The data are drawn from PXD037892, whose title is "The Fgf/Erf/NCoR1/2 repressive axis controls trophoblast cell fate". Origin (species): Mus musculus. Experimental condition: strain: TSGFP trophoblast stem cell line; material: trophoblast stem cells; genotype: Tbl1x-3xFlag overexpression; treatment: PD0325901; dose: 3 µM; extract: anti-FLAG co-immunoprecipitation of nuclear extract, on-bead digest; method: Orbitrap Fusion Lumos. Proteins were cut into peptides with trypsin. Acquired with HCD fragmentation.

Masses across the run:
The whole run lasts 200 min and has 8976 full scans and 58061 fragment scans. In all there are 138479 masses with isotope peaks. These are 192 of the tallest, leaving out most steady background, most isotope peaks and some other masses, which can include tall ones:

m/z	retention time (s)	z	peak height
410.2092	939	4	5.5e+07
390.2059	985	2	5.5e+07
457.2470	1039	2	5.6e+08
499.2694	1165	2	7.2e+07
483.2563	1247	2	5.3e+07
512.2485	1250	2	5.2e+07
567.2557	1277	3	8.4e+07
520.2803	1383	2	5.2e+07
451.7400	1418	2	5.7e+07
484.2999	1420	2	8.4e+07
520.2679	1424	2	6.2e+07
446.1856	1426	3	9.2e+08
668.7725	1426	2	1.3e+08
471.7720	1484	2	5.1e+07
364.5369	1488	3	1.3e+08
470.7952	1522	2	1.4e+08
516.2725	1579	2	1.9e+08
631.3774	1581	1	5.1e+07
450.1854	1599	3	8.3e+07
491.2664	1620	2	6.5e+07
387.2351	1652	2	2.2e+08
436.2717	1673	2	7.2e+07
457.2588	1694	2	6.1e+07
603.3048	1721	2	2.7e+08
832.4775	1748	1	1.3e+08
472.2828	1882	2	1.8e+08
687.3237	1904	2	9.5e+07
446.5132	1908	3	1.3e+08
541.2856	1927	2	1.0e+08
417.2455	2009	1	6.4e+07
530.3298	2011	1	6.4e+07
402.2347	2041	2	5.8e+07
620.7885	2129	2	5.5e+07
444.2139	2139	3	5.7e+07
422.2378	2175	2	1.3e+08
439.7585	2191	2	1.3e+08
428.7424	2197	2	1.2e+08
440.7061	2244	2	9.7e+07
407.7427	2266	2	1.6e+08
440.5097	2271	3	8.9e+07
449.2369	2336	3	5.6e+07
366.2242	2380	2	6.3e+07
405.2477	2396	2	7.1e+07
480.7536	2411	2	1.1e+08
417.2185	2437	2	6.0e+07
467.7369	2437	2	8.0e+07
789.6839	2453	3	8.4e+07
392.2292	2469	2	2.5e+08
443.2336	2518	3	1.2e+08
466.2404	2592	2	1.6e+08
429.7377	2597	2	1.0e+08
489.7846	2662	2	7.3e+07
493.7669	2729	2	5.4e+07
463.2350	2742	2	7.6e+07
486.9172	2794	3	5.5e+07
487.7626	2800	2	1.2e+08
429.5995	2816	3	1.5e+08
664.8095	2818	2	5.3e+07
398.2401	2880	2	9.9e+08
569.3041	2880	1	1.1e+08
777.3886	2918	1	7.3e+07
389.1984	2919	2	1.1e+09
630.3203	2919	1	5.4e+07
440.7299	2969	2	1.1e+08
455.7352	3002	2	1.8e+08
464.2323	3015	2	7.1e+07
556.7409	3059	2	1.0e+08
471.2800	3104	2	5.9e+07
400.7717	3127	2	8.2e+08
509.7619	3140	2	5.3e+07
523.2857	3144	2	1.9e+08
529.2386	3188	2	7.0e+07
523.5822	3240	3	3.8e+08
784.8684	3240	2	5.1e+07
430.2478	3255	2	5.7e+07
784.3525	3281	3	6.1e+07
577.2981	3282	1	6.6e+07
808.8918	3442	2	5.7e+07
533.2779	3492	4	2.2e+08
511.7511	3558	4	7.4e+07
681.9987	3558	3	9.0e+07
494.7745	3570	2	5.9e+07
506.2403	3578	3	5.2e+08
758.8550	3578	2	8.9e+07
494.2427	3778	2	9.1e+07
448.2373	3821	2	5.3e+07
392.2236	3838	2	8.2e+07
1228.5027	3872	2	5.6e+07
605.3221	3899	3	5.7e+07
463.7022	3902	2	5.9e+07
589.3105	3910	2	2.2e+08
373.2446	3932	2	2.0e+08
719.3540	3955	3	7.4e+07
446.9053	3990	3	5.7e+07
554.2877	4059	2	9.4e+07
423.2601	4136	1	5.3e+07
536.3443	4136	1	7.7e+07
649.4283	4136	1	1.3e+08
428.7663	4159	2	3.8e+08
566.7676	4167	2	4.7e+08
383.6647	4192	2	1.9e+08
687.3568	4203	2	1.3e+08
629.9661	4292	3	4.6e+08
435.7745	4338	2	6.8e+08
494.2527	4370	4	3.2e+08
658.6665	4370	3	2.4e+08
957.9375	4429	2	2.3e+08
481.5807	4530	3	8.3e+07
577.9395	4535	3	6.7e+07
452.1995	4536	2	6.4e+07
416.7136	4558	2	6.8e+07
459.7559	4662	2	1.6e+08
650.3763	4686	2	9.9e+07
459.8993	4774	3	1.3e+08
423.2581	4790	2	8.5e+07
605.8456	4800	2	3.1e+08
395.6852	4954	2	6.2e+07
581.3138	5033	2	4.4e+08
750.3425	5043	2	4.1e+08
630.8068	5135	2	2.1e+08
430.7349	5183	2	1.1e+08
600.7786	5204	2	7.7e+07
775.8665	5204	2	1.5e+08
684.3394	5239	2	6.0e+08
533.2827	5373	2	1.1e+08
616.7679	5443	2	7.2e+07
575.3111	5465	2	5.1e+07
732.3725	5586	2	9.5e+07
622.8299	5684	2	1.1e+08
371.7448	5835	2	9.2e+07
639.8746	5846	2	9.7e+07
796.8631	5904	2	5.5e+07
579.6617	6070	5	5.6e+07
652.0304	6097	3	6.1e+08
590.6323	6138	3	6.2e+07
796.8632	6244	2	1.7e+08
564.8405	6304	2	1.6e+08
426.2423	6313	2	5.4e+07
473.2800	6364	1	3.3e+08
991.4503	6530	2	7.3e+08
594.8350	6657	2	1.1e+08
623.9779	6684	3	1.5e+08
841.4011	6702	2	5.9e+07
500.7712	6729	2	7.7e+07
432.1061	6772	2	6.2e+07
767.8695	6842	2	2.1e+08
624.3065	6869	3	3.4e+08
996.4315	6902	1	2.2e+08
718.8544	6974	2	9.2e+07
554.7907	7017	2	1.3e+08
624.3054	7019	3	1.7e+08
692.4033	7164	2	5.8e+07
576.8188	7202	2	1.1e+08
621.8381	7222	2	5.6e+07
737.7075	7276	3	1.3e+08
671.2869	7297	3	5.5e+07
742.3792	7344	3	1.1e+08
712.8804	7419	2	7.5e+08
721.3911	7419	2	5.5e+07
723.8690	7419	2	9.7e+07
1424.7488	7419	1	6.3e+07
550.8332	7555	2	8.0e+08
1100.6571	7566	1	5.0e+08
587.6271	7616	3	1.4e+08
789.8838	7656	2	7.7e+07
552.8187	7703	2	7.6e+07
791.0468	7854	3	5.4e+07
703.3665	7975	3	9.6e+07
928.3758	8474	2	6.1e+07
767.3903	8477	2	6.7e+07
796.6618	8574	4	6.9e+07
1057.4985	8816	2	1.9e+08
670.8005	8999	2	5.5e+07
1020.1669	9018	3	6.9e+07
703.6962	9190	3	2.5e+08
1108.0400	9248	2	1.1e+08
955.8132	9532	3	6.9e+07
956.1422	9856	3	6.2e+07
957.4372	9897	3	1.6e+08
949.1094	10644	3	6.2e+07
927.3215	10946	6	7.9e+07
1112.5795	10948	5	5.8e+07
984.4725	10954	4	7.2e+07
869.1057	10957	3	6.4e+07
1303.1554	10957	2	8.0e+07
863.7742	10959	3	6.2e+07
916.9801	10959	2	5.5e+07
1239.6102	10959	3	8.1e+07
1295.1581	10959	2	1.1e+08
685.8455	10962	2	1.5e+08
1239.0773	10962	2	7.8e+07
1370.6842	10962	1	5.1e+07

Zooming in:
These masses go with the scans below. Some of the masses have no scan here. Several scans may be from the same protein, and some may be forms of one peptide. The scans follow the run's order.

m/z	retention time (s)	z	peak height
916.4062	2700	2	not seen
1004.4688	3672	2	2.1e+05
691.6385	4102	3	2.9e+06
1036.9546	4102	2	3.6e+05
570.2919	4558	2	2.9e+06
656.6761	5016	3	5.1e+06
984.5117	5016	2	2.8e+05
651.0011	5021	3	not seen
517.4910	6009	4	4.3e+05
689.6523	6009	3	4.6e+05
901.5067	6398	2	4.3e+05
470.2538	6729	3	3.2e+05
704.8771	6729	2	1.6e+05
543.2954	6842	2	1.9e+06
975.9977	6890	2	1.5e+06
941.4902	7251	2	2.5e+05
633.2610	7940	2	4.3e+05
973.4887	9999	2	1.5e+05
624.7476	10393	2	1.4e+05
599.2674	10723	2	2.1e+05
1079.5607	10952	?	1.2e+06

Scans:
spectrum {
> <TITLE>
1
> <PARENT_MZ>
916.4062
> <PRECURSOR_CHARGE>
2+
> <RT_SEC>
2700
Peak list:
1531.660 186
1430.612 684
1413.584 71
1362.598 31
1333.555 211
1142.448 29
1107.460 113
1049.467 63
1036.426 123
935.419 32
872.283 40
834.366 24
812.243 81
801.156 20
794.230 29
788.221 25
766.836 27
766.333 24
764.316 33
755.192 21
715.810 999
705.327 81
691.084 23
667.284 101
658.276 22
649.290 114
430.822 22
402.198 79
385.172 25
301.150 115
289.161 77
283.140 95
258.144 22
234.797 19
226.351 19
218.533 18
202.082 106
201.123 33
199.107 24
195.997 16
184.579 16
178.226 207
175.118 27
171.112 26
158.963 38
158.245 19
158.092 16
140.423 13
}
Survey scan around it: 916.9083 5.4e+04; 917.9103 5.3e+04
Likeliest peptide: NSVTPPEAGNTDSSGENR
Probability: 99%
Source protein: Histone-lysine N-methyltransferase SETD5 (Setd5, Q5XJV7)
Matched peaks:
y14++: 715.810
y14+: 1430.612
y13+: 1333.555
y15+: 1531.660
y10+: 1036.426
b3+: 301.150
y6+: 649.290
y11+: 1107.460
b2+: 202.082
y13++: 667.284
b3-H2O+: 283.140
b4+: 402.198
y2+: 289.161
y14-NH3+: 1413.584
int(VT): 201.123
y7+: 764.316
y15++ iso1: 766.836
y1+: 175.118
int(TP-CO): 171.112
b4-NH3+: 385.172
int(TP): 199.107
y15++: 766.333
y13-H2O++: 658.276
y1-NH3+: 158.092

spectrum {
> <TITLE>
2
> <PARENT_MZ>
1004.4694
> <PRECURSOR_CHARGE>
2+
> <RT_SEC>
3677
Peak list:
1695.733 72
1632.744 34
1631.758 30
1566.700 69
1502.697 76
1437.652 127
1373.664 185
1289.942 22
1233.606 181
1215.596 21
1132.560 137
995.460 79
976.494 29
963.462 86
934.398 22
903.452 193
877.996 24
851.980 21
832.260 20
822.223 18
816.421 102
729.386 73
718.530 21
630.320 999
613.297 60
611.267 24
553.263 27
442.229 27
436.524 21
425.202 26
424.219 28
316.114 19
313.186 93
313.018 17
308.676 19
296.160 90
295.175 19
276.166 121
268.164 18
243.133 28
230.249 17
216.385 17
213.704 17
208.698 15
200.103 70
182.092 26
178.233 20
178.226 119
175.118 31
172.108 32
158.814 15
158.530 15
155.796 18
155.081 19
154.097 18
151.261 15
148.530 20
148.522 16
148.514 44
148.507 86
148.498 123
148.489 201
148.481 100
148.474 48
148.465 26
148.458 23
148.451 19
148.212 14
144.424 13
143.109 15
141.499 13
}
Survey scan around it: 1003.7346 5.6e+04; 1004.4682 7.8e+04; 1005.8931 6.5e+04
Likeliest peptide: QALEEGM[Oxidation]TQTSSVPQETR
Probability: 99%
Source protein: Histone-lysine N-methyltransferase SETD5 (Setd5, Q5XJV7)
Matched peaks:
y5+: 630.320
y8+: 903.452
y13-CH4SO+: 1373.664
y11+: 1233.606
y10+: 1132.560
y13+: 1437.652
y2+: 276.166
y7+: 816.421
b3+: 313.186
b3-NH3+: 296.160
prec-H2O++: 995.460
y14-CH4SO+: 1502.697
y6+: 729.386
y15+: 1695.733
b2+: 200.103
y14+: 1566.700
y5-NH3+: 613.297
a2+: 172.108
y1+: 175.118
y15-CH4SO+: 1631.758
int(LE): 243.133
b4-H2O+: 424.219
b4+: 442.229
b5-H2O+: 553.263
b4-NH3+: 425.202
b2-H2O+: 182.092
b6-NH3+: 611.267
y11-H2O+: 1215.596
int(EEG): 316.114
b3-H2O+: 295.175

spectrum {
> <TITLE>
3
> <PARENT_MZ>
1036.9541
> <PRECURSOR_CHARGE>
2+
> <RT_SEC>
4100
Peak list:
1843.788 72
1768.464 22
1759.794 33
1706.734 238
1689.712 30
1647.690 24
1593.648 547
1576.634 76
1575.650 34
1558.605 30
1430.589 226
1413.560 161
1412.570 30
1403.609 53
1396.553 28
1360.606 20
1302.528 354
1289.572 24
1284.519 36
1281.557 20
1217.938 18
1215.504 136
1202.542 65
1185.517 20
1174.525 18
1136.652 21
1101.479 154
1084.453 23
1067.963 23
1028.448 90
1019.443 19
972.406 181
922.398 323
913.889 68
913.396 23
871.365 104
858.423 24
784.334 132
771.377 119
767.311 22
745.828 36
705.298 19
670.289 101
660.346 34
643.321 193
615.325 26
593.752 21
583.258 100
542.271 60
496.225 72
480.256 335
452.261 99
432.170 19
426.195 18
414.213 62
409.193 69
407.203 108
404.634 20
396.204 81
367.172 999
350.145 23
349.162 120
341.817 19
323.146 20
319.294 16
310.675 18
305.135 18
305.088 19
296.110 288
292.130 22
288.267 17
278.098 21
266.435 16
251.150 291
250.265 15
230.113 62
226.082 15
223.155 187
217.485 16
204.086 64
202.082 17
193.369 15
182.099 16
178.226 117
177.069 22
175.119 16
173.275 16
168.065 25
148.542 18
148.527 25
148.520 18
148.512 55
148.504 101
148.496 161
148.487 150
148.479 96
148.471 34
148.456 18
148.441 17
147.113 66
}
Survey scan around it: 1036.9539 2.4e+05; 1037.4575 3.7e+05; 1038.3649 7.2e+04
Likeliest peptide: TQHLYQSNETSNSSSIC[Methylthio]K
Probability: 99%
Source protein: Histone-lysine N-methyltransferase SETD5 (Setd5, Q5XJV7)
Matched peaks:
b3+: 367.172
y14+: 1593.648
y12+: 1302.528
b4+: 480.256
y16++: 922.398
int(HL): 251.150
y2+: 296.110
y15+: 1706.734
y13+: 1430.589
b5+: 643.321
int(HL-CO): 223.155
y9+: 972.406
y13-NH3+: 1413.560
y11+: 1215.504
y7+: 784.334
b3-H2O+: 349.162
b6+: 771.377
y8+: 871.365
y6+: 670.289
y5+: 583.258
a4+: 452.261
prec-NH3++: 1028.448
y14-NH3+: 1576.634
y16+: 1843.788
y4+: 496.225
y3+: 409.193
y16-NH3++: 913.889
y1+: 147.113
b10+: 1202.542
b2+: 230.113
int(HLY): 414.213
int(QHLY): 542.271
b12+: 1403.609
b13++: 745.828
y12-H2O+: 1284.519
y14-H2O+: 1575.650
b16-H2O+: 1759.794
y13-H2O+: 1412.570
y15-NH3+: 1689.712
a5+: 615.325
b11+: 1289.572
b15-NH3+: 1647.690
y16-H2O++: 913.396
b3-NH3+: 350.145
int(YQ): 292.130
y7-NH3+: 767.311
y2-H2O+: 278.098
b10-NH3+: 1185.517
int(SNET): 432.170
int(SN): 202.082

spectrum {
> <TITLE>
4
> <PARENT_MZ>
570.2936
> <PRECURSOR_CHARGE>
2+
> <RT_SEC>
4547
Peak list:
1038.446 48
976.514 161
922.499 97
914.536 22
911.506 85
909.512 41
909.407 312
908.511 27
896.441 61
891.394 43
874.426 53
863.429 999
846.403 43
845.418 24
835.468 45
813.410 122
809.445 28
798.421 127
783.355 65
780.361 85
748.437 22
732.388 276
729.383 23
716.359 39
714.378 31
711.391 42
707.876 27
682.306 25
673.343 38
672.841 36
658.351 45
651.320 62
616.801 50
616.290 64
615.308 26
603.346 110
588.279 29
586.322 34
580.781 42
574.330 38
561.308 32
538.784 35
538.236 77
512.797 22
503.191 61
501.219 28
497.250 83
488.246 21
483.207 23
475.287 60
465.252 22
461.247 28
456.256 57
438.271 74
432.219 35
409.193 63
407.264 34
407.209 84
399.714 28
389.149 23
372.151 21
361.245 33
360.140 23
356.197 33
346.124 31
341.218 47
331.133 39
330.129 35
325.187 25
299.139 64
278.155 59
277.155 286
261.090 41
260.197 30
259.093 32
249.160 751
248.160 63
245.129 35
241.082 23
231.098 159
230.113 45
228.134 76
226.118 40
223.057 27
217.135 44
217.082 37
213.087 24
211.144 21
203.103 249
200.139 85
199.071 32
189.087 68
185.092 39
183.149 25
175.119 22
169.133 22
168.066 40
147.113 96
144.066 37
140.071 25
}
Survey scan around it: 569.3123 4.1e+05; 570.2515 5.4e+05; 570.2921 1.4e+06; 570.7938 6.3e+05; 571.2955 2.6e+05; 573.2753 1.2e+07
Likeliest peptide: YLMEQNITK
Probability: 99%
Source protein: Histone-lysine N-methyltransferase SETD5 (Setd5, Q5XJV7)
Matched peaks:
y7+: 863.429
a2+: 249.160
b2+: 277.155
y6+: 732.388
y8+: 976.514
y5+: 603.346
y1+: 147.113
int(NI-CO): 200.139
int(NI): 228.134
y2+: 248.160
int(MEQN): 503.191
y4+: 475.287
y7-NH3+: 846.403
int(ME): 261.090
y7++: 432.219
y5-NH3+: 586.322
y3+: 361.245
y6-H2O+: 714.378
y7-H2O+: 845.418
int(MEQ): 389.149
int(EQN): 372.151
Probably mixed in: DTSSNQVFLK [z=2] - b2+ 217.082, y2+ 260.197, y3+ 407.264, y6+ 748.437, y7+ 835.468, y8+ 922.499

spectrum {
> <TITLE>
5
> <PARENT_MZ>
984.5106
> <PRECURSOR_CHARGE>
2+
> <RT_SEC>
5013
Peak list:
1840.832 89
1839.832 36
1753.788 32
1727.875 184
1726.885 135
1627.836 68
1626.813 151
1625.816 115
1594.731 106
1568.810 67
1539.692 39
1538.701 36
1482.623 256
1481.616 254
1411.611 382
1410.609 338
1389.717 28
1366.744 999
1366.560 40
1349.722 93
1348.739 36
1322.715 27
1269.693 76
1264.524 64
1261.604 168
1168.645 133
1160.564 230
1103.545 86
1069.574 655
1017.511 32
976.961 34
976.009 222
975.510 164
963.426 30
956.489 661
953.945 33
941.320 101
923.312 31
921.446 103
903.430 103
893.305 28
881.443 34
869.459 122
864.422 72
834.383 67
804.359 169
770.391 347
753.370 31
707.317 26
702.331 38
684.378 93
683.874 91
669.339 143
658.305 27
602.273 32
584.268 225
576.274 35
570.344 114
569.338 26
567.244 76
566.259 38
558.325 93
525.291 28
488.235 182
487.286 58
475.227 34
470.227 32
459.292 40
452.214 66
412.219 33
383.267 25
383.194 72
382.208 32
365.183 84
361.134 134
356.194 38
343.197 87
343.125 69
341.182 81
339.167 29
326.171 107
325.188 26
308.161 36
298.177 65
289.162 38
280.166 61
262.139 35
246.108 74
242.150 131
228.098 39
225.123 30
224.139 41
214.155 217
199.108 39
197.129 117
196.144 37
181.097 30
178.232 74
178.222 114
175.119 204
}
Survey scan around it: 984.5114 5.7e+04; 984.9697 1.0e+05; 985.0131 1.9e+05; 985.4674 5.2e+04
Likeliest peptide: QLTGSDPTVISVTGSHVNR
Probability: 99%
Source protein: Histone-lysine N-methyltransferase SETD5 (Setd5, Q5XJV7)
Matched peaks:
y13+: 1366.744
y9+: 956.489
y10+: 1069.574
y7+: 770.391
b6-H2O+: 584.268
prec-H2O++ iso1: 976.009
a2+: 214.155
y1+: 175.119
y17+ iso1: 1727.875
prec-H2O++: 975.510
y16+ iso1: 1626.813
y6+: 669.339
y17+: 1726.885
int(TGSD): 361.134
y11+: 1168.645
b2+: 242.150
y8+: 869.459
y16+: 1625.816
b3-NH3+: 326.171
y13++ iso1: 684.378
y13-NH3+: 1349.722
y13++: 683.874
b3+: 343.197
y12+: 1269.693
int(TGS): 246.108
b4-NH3+: 383.194
y15+: 1568.810
int(PTV): 298.177
int(PTV-H2O): 280.166
b2-H2O+: 224.139
int(PT): 199.108
int(TGS-H2O): 228.098
y2+: 289.162
y13-H2O+: 1348.739
b9-H2O+: 881.443
b5-NH3+: 470.227
b6+: 602.273
b4-H2O+: 382.208
y7-NH3+: 753.370
int(PT-H2O): 181.097
b2-NH3+: 225.123
y4+: 525.291
b3-H2O+: 325.188

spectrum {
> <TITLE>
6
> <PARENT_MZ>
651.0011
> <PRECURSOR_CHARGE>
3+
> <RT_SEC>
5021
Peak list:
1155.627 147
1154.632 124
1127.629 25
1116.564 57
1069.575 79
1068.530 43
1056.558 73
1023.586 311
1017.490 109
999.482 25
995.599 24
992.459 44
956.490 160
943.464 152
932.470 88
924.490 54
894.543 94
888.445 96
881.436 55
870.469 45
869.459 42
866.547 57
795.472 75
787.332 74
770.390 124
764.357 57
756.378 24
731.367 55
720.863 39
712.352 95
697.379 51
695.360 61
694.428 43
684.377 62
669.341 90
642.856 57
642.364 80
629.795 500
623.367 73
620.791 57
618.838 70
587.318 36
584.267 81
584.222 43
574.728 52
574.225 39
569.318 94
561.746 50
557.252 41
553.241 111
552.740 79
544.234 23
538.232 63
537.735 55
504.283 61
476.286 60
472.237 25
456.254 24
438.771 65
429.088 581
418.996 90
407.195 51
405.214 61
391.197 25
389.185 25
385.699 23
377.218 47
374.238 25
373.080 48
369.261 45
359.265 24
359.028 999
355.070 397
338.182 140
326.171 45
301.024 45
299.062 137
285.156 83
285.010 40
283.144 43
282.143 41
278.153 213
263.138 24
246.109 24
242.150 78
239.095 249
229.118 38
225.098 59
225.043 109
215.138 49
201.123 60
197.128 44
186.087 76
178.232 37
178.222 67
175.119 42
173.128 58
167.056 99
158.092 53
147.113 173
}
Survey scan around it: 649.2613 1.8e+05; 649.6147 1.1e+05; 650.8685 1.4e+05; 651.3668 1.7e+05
Compared with scan 5, this peptide measures about 17.03 Da lighter. Recurring here: that scan's y1+, y6+, y7+, y8+, y9+ and y10+. Shifted by that mass: scan 5's b3+ to 326.171.
Likeliest peptide: [Gln->pyro-Glu]-QLTGSDPTVISVTGSHVNR
Probability: 90%
Source protein: Histone-lysine N-methyltransferase SETD5 (Setd5, Q5XJV7)
Matched peaks:
y9+: 956.490
y7+: 770.390
y6+: 669.341
y10+: 1069.575
y1-NH3+: 158.092
y8+ iso1: 870.469
b3+: 326.171
a2+: 197.128
y8+: 869.459
y1+: 175.119
y7++: 385.699

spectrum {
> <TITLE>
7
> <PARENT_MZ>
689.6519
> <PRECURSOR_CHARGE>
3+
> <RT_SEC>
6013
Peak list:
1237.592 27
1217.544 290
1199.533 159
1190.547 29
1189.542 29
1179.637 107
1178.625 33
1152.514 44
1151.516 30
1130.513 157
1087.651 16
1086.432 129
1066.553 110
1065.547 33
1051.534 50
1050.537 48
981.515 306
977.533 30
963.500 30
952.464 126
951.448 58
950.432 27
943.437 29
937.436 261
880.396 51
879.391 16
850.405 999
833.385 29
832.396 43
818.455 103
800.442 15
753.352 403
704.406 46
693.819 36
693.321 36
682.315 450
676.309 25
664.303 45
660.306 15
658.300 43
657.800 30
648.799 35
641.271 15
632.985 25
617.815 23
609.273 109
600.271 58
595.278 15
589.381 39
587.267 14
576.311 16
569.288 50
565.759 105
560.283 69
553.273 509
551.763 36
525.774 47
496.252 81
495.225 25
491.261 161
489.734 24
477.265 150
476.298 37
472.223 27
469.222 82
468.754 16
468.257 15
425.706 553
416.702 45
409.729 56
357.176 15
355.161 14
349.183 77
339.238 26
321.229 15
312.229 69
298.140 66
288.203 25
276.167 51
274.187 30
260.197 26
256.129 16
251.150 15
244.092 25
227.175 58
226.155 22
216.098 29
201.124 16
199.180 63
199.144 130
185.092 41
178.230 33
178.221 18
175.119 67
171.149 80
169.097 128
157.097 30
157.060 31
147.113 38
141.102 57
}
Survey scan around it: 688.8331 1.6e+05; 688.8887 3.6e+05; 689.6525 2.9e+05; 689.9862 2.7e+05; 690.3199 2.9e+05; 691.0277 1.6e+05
Likeliest peptide: KPLHLDGGYC[Methylthio]SPAEGFSSR
Probability: 99%
Source protein: Histone-lysine N-methyltransferase SETD5 (Setd5, Q5XJV7)
Matched peaks:
y8+: 850.405
y8++: 425.706
y5+: 553.273
y6+: 682.315
y7+: 753.352
b9+: 981.515
b11+: 1217.544
y9+: 937.436
b9++: 491.261
b11-H2O+: 1199.533
b10+: 1130.513
y10+: 1086.432
int(PA): 169.097
b11++: 609.273
b10++: 565.759
b8+: 818.455
y9++: 469.222
y4+: 496.252
y3+: 349.183
y1+: 175.119
int(PAE): 298.140
b11-H2O++: 600.271
int(PA-CO): 141.102
b8++: 409.729
b6+: 704.406
y8-H2O++: 416.702
y6-H2O+: 664.303
b12++ iso1: 658.300
y8-H2O+: 832.396
int(SP): 185.092
b5+: 589.381
b4+: 476.298
b13++ iso1: 693.819
b13++: 693.321
b12-H2O++: 648.799
int(SP-CO): 157.097
b12++: 657.800
b9-H2O+: 963.500
a11+ iso1: 1190.547
y8-NH3+: 833.385
a11+: 1189.542
b3+: 339.238
b2+: 226.155
int(PLHLD): 576.311
int(SPA): 256.129
b8-H2O+: 800.442
int(LH): 251.150
b3-H2O+: 321.229
int(PAEG): 355.161

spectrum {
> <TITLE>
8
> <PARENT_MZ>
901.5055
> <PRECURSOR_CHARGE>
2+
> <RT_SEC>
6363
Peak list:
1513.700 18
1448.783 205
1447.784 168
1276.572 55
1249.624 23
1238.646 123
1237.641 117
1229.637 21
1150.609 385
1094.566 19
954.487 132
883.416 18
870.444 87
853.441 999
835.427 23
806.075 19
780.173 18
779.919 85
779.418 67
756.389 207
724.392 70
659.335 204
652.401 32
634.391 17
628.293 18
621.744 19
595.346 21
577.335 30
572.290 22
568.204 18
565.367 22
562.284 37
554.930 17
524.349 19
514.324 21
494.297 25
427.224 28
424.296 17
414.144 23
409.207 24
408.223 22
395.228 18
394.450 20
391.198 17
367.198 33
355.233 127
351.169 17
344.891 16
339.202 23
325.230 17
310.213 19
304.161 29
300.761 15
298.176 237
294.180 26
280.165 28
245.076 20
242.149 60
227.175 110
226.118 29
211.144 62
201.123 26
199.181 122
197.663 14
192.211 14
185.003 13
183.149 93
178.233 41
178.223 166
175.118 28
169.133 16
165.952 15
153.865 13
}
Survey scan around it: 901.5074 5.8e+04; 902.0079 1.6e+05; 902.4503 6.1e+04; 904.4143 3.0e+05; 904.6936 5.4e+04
Likeliest peptide: LLQPLSPVTPPPPSSGSK
Probability: 99%
Source protein: Histone-lysine N-methyltransferase SETD5 (Setd5, Q5XJV7)
Matched peaks:
y9+: 853.441
y12+: 1150.609
int(PLS): 298.176
y8+: 756.389
y15+ iso1: 1448.783
y7+: 659.335
y15+: 1447.784
y10+: 954.487
b3+: 355.233
y13+ iso1: 1238.646
a2+: 199.181
y13+: 1237.641
b2+: 227.175
int(PL-CO): 183.149
y16-H2O++ iso1: 779.919
y15++: 724.392
y16-H2O++: 779.418
int(PL): 211.144
int(LQ): 242.149
y6+: 562.284
b6+: 652.401
int(QP): 226.118
int(PLS-H2O): 280.165
y9++: 427.224
int(LS): 201.123
int(PLSPV): 494.297
y9-H2O+: 835.427
int(LQP): 339.202
b5+: 565.367
int(PLSPVT): 595.346
int(PLSP): 395.228
b6-H2O+: 634.391

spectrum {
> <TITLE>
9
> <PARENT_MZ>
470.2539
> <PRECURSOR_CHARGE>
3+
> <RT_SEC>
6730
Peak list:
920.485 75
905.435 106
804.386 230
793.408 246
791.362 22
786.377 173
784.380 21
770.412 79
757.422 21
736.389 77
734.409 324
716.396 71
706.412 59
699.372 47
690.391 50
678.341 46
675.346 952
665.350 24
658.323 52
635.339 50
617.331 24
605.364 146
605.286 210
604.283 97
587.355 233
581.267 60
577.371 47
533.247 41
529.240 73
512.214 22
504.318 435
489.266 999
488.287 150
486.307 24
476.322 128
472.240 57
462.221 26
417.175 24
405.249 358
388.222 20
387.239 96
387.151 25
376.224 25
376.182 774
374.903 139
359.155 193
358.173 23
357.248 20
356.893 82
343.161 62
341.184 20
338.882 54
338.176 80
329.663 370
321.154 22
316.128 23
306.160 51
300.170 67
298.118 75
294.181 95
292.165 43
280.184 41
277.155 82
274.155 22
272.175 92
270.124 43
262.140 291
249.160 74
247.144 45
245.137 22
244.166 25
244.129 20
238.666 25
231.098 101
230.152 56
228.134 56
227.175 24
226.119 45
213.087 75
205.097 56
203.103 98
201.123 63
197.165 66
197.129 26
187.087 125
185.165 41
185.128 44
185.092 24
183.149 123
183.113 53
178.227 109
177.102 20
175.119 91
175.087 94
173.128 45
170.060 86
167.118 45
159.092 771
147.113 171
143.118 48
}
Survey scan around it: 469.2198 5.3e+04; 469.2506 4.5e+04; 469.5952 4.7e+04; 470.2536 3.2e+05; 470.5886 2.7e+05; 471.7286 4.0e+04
Likeliest peptide: KYLVTEWLNDK
Probability: 99%
Source protein: Histone-lysine N-methyltransferase SETD5 (Setd5, Q5XJV7)
Matched peaks:
y4+: 489.266
y5+: 675.346
y3+: 376.182
imm(W): 159.092
b4+: 504.318
y5-NH3++: 329.663
b3+: 405.249
b6+: 734.409
y2+: 262.140
b5-H2O+: 587.355
y6+: 804.386
y3-NH3+: 359.155
y6-H2O+: 786.377
y1+: 147.113
b5+: 605.364
a4+: 476.322
y7+: 905.435
int(TE): 231.098
int(TE-CO): 203.103
b3-H2O+: 387.239
b5-H2O++: 294.181
int(WL-CO): 272.175
int(YL): 277.155
y5++: 338.176
int(TE-H2O): 213.087
int(EW-H2O): 298.118
b7+: 920.485
int(YL-CO): 249.160
int(WLND): 529.240
b6-H2O+: 716.396
int(WL): 300.170
int(VT): 201.123
int(LND): 343.161
a6+: 706.412
y4-NH3+: 472.240
int(LN): 228.134
int(VT-H2O): 183.113
y5-NH3+: 658.323
a5+: 577.371
int(VT-CO): 173.128
b2+: 292.165
int(YLV): 376.224
int(TEW): 417.175
b4-H2O+: 486.307
y3-H2O+: 358.173
int(EW): 316.128
y4++: 245.137
b2-H2O+: 274.155
b3-NH3+: 388.222
y2-H2O+: 244.129

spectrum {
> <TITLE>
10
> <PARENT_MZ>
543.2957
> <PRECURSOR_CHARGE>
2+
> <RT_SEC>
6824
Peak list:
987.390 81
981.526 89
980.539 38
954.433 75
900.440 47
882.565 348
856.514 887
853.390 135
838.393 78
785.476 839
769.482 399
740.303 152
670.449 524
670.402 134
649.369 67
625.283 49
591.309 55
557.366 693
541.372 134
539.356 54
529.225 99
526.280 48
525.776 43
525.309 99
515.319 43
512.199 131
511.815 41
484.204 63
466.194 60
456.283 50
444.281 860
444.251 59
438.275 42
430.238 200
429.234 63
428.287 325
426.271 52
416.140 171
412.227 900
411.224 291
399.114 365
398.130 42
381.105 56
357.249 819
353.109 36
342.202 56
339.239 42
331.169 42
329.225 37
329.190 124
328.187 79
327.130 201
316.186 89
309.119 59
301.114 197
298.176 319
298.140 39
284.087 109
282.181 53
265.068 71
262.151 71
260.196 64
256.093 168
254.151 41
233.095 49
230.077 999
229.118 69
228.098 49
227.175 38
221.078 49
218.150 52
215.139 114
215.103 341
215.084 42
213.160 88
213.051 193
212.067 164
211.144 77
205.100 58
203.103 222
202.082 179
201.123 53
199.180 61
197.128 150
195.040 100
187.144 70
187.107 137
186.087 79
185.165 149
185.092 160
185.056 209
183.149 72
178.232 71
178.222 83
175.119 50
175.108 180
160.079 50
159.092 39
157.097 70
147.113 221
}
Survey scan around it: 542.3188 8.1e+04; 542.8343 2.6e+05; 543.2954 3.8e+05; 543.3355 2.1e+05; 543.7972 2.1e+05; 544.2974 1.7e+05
Likeliest peptide: DNADLLSPLK
Probability: 99%
Source protein: Histone-lysine N-methyltransferase SETD5 (Setd5, Q5XJV7)
Matched peaks:
b2+: 230.077
y8+: 856.514
y4+: 444.281
y7+: 785.476
y3+: 357.249
y5+: 557.366
y6+: 670.449
b4-NH3+: 399.114
int(LSP): 298.176
y1+: 147.113
b3+: 301.114
b2-NH3+: 213.051
a2+: 202.082
b4+: 416.140
b2-H2O+: 212.067
int(SP): 185.092
b5-NH3+: 512.199
b3-NH3+: 284.087
b5+: 529.225
int(NA): 186.087
int(PL): 211.144
int(PL-CO): 183.149
int(SP-CO): 157.097
int(DL): 229.118
y2+: 260.196
int(DLLS): 429.234
int(LL-CO): 199.180
int(DLL): 342.202
y5-H2O+: 539.356
int(LS): 201.123
y4-H2O+: 426.271
b6-NH3+: 625.283
y3-H2O+: 339.239
b4-H2O+: 398.130
int(LL): 227.175
Probably mixed in: TTLVELPIAK [z=2] - b2+ 203.103, y2+ 218.150, b3+ 316.186, y4+ 428.287, y5+ 541.372, y7+ 769.482, y8+ 882.565

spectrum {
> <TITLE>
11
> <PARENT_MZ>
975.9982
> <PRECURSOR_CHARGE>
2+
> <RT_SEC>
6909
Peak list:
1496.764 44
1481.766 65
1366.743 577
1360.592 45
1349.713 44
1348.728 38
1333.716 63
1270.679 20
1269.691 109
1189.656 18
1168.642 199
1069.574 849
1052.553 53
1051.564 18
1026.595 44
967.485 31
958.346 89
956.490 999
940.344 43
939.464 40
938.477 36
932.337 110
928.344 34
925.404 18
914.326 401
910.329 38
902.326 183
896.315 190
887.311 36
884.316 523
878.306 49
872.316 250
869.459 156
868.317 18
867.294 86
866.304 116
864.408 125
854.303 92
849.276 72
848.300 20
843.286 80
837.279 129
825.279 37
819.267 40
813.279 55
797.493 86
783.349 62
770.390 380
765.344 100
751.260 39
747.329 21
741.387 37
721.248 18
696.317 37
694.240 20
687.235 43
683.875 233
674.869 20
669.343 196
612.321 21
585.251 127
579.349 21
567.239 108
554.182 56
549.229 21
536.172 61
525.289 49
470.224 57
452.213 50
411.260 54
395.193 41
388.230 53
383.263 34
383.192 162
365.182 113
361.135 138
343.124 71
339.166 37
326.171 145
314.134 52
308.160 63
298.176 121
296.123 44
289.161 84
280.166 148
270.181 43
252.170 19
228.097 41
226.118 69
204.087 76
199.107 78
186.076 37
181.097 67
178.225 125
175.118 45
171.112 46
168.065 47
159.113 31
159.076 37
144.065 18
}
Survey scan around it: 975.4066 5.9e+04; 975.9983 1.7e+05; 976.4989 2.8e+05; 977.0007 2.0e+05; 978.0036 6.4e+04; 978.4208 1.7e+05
The same neutral mass as scan 6, at another charge, but 31 min later. Recurring here: that scan's b3+, y1+, y6+, y7+, y8+, y9+ and y10+.
Likeliest peptide: [Gln->pyro-Glu]-QLTGSDPTVISVTGSHVNR
Probability: 99%
Source protein: Histone-lysine N-methyltransferase SETD5 (Setd5, Q5XJV7)
Matched peaks:
y9+: 956.490
y10+: 1069.574
y13+: 1366.743
y7+: 770.390
y13++: 683.875
y11+: 1168.642
y6+: 669.343
b4+: 383.192
y8+: 869.459
b3+: 326.171
int(TGSD): 361.135
b6+: 585.251
b9-H2O+: 864.408
a3+: 298.176
b4-H2O+: 365.182
y12+: 1269.691
b6-H2O+: 567.239
b8-H2O+: 765.344
y2+: 289.161
int(PT): 199.107
int(PT-H2O): 181.097
y14+: 1481.766
b3-H2O+: 308.160
b8+: 783.349
b5+: 470.224
int(PTVI): 411.260
y10-NH3+: 1052.553
y3+: 388.230
int(DPT): 314.134
b5-H2O+: 452.213
y4+: 525.289
int(PT-CO): 171.112
y1+: 175.118
int(DPT-H2O): 296.123
y13-NH3+: 1349.713
y9-NH3+: 939.464
y13-H2O+: 1348.728
int(TG): 159.076
y14++: 741.387
y9-H2O+: 938.477
prec-NH3++: 967.485
y5+: 612.321
y13-H2O++: 674.869
y10-H2O+: 1051.564

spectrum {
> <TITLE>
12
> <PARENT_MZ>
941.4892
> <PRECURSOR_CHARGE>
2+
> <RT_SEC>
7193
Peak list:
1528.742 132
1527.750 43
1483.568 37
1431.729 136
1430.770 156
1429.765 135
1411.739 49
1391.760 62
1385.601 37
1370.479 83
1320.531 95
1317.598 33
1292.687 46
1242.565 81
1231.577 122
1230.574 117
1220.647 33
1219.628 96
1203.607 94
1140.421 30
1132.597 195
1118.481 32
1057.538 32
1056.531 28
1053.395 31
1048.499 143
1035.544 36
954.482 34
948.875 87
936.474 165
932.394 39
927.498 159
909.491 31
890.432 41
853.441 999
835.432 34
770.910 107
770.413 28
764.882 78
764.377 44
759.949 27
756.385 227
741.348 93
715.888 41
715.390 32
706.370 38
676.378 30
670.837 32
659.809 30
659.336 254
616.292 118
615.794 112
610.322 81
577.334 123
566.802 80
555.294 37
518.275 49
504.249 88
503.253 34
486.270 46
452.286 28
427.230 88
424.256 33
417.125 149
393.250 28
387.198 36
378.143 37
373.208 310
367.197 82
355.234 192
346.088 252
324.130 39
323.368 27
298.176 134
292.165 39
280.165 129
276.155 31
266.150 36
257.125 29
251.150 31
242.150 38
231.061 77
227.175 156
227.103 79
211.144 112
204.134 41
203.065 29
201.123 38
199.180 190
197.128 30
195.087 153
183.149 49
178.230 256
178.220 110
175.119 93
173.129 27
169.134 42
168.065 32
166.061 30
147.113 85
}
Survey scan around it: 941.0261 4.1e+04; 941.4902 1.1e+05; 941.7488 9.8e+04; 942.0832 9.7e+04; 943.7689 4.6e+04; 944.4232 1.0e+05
Compared with scan 8, this peptide measures about 79.97 Da heavier. Recurring here: that scan's b2+, b3+, y7+, y8+, y9+ and y9++. Moved by the same mass, divided by the ion's charge: that scan's y12+ to 1230.574, y13+ to 1317.598, y15+ to 1527.750, y15++ to 764.377.
Likeliest peptide: LLQPLSPVT[Phospho]PPPPSSGSK
Probability: 95%
Source protein: Histone-lysine N-methyltransferase SETD5 (Setd5, Q5XJV7)
Matched peaks:
y9+: 853.441
y7+: 659.336
y8+: 756.385
y12-H3PO4+: 1132.597
b3+: 355.234
a2+: 199.180
y10-H3PO4+: 936.474
y15-H3PO4+ iso1: 1430.770
b2+: 227.175
y15-H3PO4+: 1429.765
int(PLS): 298.176
int(PLS-H2O): 280.165
y12+ iso1: 1231.577
y12++ iso1: 616.292
y12+: 1230.574
y12++: 615.794
y13-H3PO4+: 1219.628
y9++: 427.230
y1+: 147.113
y13-H3PO4++: 610.322
y12-H3PO4++: 566.802
y15++ iso1: 764.882
y11-H3PO4++: 518.275
y15++: 764.377
y15+: 1527.750
y15-H3PO4++ iso1: 715.888
int(PPP): 292.165
int(PVT[Phospho]): 378.143
y11-H3PO4+: 1035.544
y9-H2O+: 835.432
y13+: 1317.598
y15-H3PO4++: 715.390
b4+: 452.286

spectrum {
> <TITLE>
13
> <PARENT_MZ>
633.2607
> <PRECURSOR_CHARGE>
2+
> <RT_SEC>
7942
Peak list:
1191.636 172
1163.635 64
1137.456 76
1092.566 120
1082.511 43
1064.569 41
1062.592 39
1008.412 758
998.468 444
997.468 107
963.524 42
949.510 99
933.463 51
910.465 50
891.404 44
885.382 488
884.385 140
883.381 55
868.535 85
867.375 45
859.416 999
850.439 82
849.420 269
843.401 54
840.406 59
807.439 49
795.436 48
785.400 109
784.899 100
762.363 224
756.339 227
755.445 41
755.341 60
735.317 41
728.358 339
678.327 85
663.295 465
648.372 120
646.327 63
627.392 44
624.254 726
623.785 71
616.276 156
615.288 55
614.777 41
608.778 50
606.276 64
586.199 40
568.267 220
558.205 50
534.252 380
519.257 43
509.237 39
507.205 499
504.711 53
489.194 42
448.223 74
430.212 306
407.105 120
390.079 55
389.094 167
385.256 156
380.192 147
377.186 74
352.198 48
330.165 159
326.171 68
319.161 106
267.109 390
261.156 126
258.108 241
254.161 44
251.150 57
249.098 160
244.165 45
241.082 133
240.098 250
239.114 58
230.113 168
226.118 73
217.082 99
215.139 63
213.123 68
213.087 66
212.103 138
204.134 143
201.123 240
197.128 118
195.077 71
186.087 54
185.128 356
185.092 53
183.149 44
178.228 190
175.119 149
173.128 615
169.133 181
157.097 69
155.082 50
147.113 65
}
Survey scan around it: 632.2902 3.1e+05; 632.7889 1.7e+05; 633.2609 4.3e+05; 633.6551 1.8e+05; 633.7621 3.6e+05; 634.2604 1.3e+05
Likeliest peptide: QEC[Methylthio]PVEC[Methylthio]PLR
Probability: 99%
Source protein: Histone-lysine N-methyltransferase SETD5 (Setd5, Q5XJV7)
Matched peaks:
y7+: 859.416
y8+: 1008.412
prec-H2O++: 624.254
y5+: 663.295
y4+: 534.252
y7++: 430.212
b2-H2O+: 240.098
b2+: 258.108
y6+: 762.363
a2+: 230.113
b3-H2O+: 389.094
y3+: 385.256
y1+: 175.119
b2-NH3+: 241.082
b3+: 407.105
y9+: 1137.456
int(PVE): 326.171
b3-NH3+: 390.079
y8++: 504.711
b5-NH3+: 586.199

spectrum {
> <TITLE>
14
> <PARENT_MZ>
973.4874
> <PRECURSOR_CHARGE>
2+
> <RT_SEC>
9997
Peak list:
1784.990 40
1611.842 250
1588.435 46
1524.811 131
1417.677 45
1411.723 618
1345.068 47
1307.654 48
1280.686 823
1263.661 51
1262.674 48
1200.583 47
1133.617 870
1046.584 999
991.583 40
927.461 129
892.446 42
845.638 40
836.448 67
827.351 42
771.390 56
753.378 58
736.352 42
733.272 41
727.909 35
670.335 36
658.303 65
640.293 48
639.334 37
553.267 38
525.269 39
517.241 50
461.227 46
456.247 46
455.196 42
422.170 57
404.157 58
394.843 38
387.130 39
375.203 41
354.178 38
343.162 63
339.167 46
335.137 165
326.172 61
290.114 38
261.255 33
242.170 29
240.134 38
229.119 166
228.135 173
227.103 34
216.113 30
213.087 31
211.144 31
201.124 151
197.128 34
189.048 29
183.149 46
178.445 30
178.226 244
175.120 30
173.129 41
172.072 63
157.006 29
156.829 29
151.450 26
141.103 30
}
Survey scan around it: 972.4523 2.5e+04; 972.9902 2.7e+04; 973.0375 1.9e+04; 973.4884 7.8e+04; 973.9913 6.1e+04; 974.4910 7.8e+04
Likeliest peptide: NGYSLMFSPITSLTTASR
Probability: 99%
Source protein: Histone-lysine N-methyltransferase SETD5 (Setd5, Q5XJV7)
Matched peaks:
y10+: 1046.584
y11+: 1133.617
y12+: 1280.686
y13+: 1411.723
y15+: 1611.842
b3+: 335.137
int(SL): 201.124
y14+: 1524.811
y8+: 836.448
b2+: 172.072
b4-H2O+: 404.157
b4+: 422.170
y12-NH3+: 1263.661
b5-H2O+: 517.241
y12-H2O+: 1262.674
int(PI-CO): 183.149
int(SL-CO): 173.129
int(PI): 211.144
y1+: 175.120

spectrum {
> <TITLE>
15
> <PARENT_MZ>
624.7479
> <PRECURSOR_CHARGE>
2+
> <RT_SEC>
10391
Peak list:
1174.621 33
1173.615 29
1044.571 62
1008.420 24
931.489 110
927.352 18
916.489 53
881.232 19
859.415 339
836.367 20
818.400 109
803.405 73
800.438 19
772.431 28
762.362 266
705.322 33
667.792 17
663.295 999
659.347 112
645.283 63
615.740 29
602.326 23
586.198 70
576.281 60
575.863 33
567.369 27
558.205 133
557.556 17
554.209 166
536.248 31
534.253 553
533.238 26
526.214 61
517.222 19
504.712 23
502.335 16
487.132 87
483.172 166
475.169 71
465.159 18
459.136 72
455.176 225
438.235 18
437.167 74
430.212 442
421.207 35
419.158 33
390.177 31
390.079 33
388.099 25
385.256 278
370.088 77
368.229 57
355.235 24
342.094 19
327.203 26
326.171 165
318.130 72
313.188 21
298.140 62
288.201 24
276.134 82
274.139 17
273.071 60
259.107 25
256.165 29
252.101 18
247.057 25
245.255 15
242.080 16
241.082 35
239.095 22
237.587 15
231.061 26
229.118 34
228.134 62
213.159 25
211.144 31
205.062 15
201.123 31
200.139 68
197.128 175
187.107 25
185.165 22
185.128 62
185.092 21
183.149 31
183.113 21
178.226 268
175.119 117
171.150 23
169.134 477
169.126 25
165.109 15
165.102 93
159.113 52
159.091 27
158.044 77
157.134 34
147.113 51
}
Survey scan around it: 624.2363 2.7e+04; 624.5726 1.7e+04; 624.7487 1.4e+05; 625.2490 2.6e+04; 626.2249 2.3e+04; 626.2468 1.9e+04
Compared with scan 13, this peptide measures about 17.03 Da lighter. The peaks in common include scan 13's y3+, y4+, y5+, y6+, y7+, y7++, y8+ and y8++. Moved by the same mass: that scan's b2+ to 241.082, b3+ to 390.079.
Likeliest peptide: [Gln->pyro-Glu]-QEC[Methylthio]PVEC[Methylthio]PLR
Probability: 99%
Source protein: Histone-lysine N-methyltransferase SETD5 (Setd5, Q5XJV7)
Matched peaks:
y5+: 663.295
y4+: 534.253
int(PV-CO): 169.134
y7++: 430.212
y7+: 859.415
y3+: 385.256
y6+: 762.362
int(PV): 197.128
int(PVE): 326.171
a5+: 558.205
y1+: 175.119
b4+: 487.132
a4+: 459.136
int(EC[Methylthio]PV): 475.169
b5+: 586.198
y5-H2O+: 645.283
y3-NH3+: 368.229
b2+: 241.082
y7-H2O++: 421.207
int(VE): 229.118
b3+: 390.079
int(PL): 211.144
int(PL-CO): 183.149
int(VE-CO): 201.123
prec-H2O++: 615.740
int(C[Methylthio]P): 247.057
y2+: 288.201
y8+: 1008.420
y8++: 504.712
y4-NH3+: 517.222
Probably mixed in: FQNIVVEILIEHYEK [z=3] - y1+ 147.113, b2+ 276.134, b3+ 390.177, y4+ 576.281, b5+ 602.326, y5+ 705.322, y6+ 818.400, y7+ 931.489, y8+ 1044.571, y9+ 1173.615

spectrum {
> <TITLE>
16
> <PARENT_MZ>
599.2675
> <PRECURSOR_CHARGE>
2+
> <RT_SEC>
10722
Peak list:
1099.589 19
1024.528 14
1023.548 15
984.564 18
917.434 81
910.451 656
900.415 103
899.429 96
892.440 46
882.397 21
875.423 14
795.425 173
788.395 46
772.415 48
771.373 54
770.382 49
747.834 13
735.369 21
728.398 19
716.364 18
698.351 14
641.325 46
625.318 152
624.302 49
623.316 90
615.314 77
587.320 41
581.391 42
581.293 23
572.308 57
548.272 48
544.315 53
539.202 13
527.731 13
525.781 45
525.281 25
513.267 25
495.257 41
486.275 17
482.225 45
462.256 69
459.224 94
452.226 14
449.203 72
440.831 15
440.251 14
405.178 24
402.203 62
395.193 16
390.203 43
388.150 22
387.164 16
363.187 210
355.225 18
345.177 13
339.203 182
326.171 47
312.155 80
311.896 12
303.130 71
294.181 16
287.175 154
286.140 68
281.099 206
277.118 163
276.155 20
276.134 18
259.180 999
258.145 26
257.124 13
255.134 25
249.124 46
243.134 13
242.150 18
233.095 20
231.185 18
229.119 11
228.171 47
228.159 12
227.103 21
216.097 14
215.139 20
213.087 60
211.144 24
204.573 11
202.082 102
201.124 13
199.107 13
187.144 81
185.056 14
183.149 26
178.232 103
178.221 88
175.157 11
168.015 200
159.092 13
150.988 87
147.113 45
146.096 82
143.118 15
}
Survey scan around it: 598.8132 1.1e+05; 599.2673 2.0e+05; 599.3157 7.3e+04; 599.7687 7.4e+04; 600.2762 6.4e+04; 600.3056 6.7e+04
Likeliest peptide: SNTPLQFELC[Methylthio]
Probability: 99%
Source protein: Histone-lysine N-methyltransferase SETD5 (Setd5, Q5XJV7)
Matched peaks:
y2+: 281.099
y1+: 168.015
b8-NH3+: 900.415
b2+: 202.082
b8-H2O+: 899.429
b6-H2O+: 623.316
b8+: 917.434
b3+: 303.130
b7-NH3+: 771.373
b6-NH3+: 624.302
b7-H2O+: 770.382
b7+: 788.395
b6+: 641.325
b5-H2O+: 495.257
b5+: 513.267
b2-NH3+: 185.056
y4-H2O+: 539.202

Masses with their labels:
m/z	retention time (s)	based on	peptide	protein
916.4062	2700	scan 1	NSVTPPEAGNTDSSGENR	Setd5
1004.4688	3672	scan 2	QALEEGM[Oxidation]TQTSSVPQETR	Setd5
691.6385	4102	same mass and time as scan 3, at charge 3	TQHLYQSNETSNSSSIC[Methylthio]K	Setd5
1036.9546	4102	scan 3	TQHLYQSNETSNSSSIC[Methylthio]K	Setd5
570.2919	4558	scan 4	YLMEQNITK	Setd5
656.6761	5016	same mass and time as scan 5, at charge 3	QLTGSDPTVISVTGSHVNR	Setd5
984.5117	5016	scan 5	QLTGSDPTVISVTGSHVNR	Setd5
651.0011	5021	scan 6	[Gln->pyro-Glu]-QLTGSDPTVISVTGSHVNR	Setd5
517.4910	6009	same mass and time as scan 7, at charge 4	KPLHLDGGYC[Methylthio]SPAEGFSSR	Setd5
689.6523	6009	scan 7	KPLHLDGGYC[Methylthio]SPAEGFSSR	Setd5
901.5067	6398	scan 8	LLQPLSPVTPPPPSSGSK	Setd5
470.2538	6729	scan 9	KYLVTEWLNDK	Setd5
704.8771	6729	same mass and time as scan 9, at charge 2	KYLVTEWLNDK	Setd5
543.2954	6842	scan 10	DNADLLSPLK	Setd5
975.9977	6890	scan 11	[Gln->pyro-Glu]-QLTGSDPTVISVTGSHVNR	Setd5
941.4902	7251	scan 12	LLQPLSPVT[Phospho]PPPPSSGSK	Setd5
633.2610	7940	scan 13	QEC[Methylthio]PVEC[Methylthio]PLR	Setd5
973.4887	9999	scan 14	NGYSLMFSPITSLTTASR	Setd5
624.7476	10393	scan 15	[Gln->pyro-Glu]-QEC[Methylthio]PVEC[Methylthio]PLR	Setd5
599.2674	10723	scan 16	SNTPLQFELC[Methylthio]	Setd5
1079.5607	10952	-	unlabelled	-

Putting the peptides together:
- Scans 1, 2, 3, 4, 5, 6, 7, 8, 9, 10, 11, 12, 13, 14, 15 and 16: 12 peptides of Histone-lysine N-methyltransferase SETD5 (Setd5, Q5XJV7). These scans cover residues 655-691, 701-711, 715-724, 787-832, 838-864, 883-910 and 1010-1028 of its 1441 residues.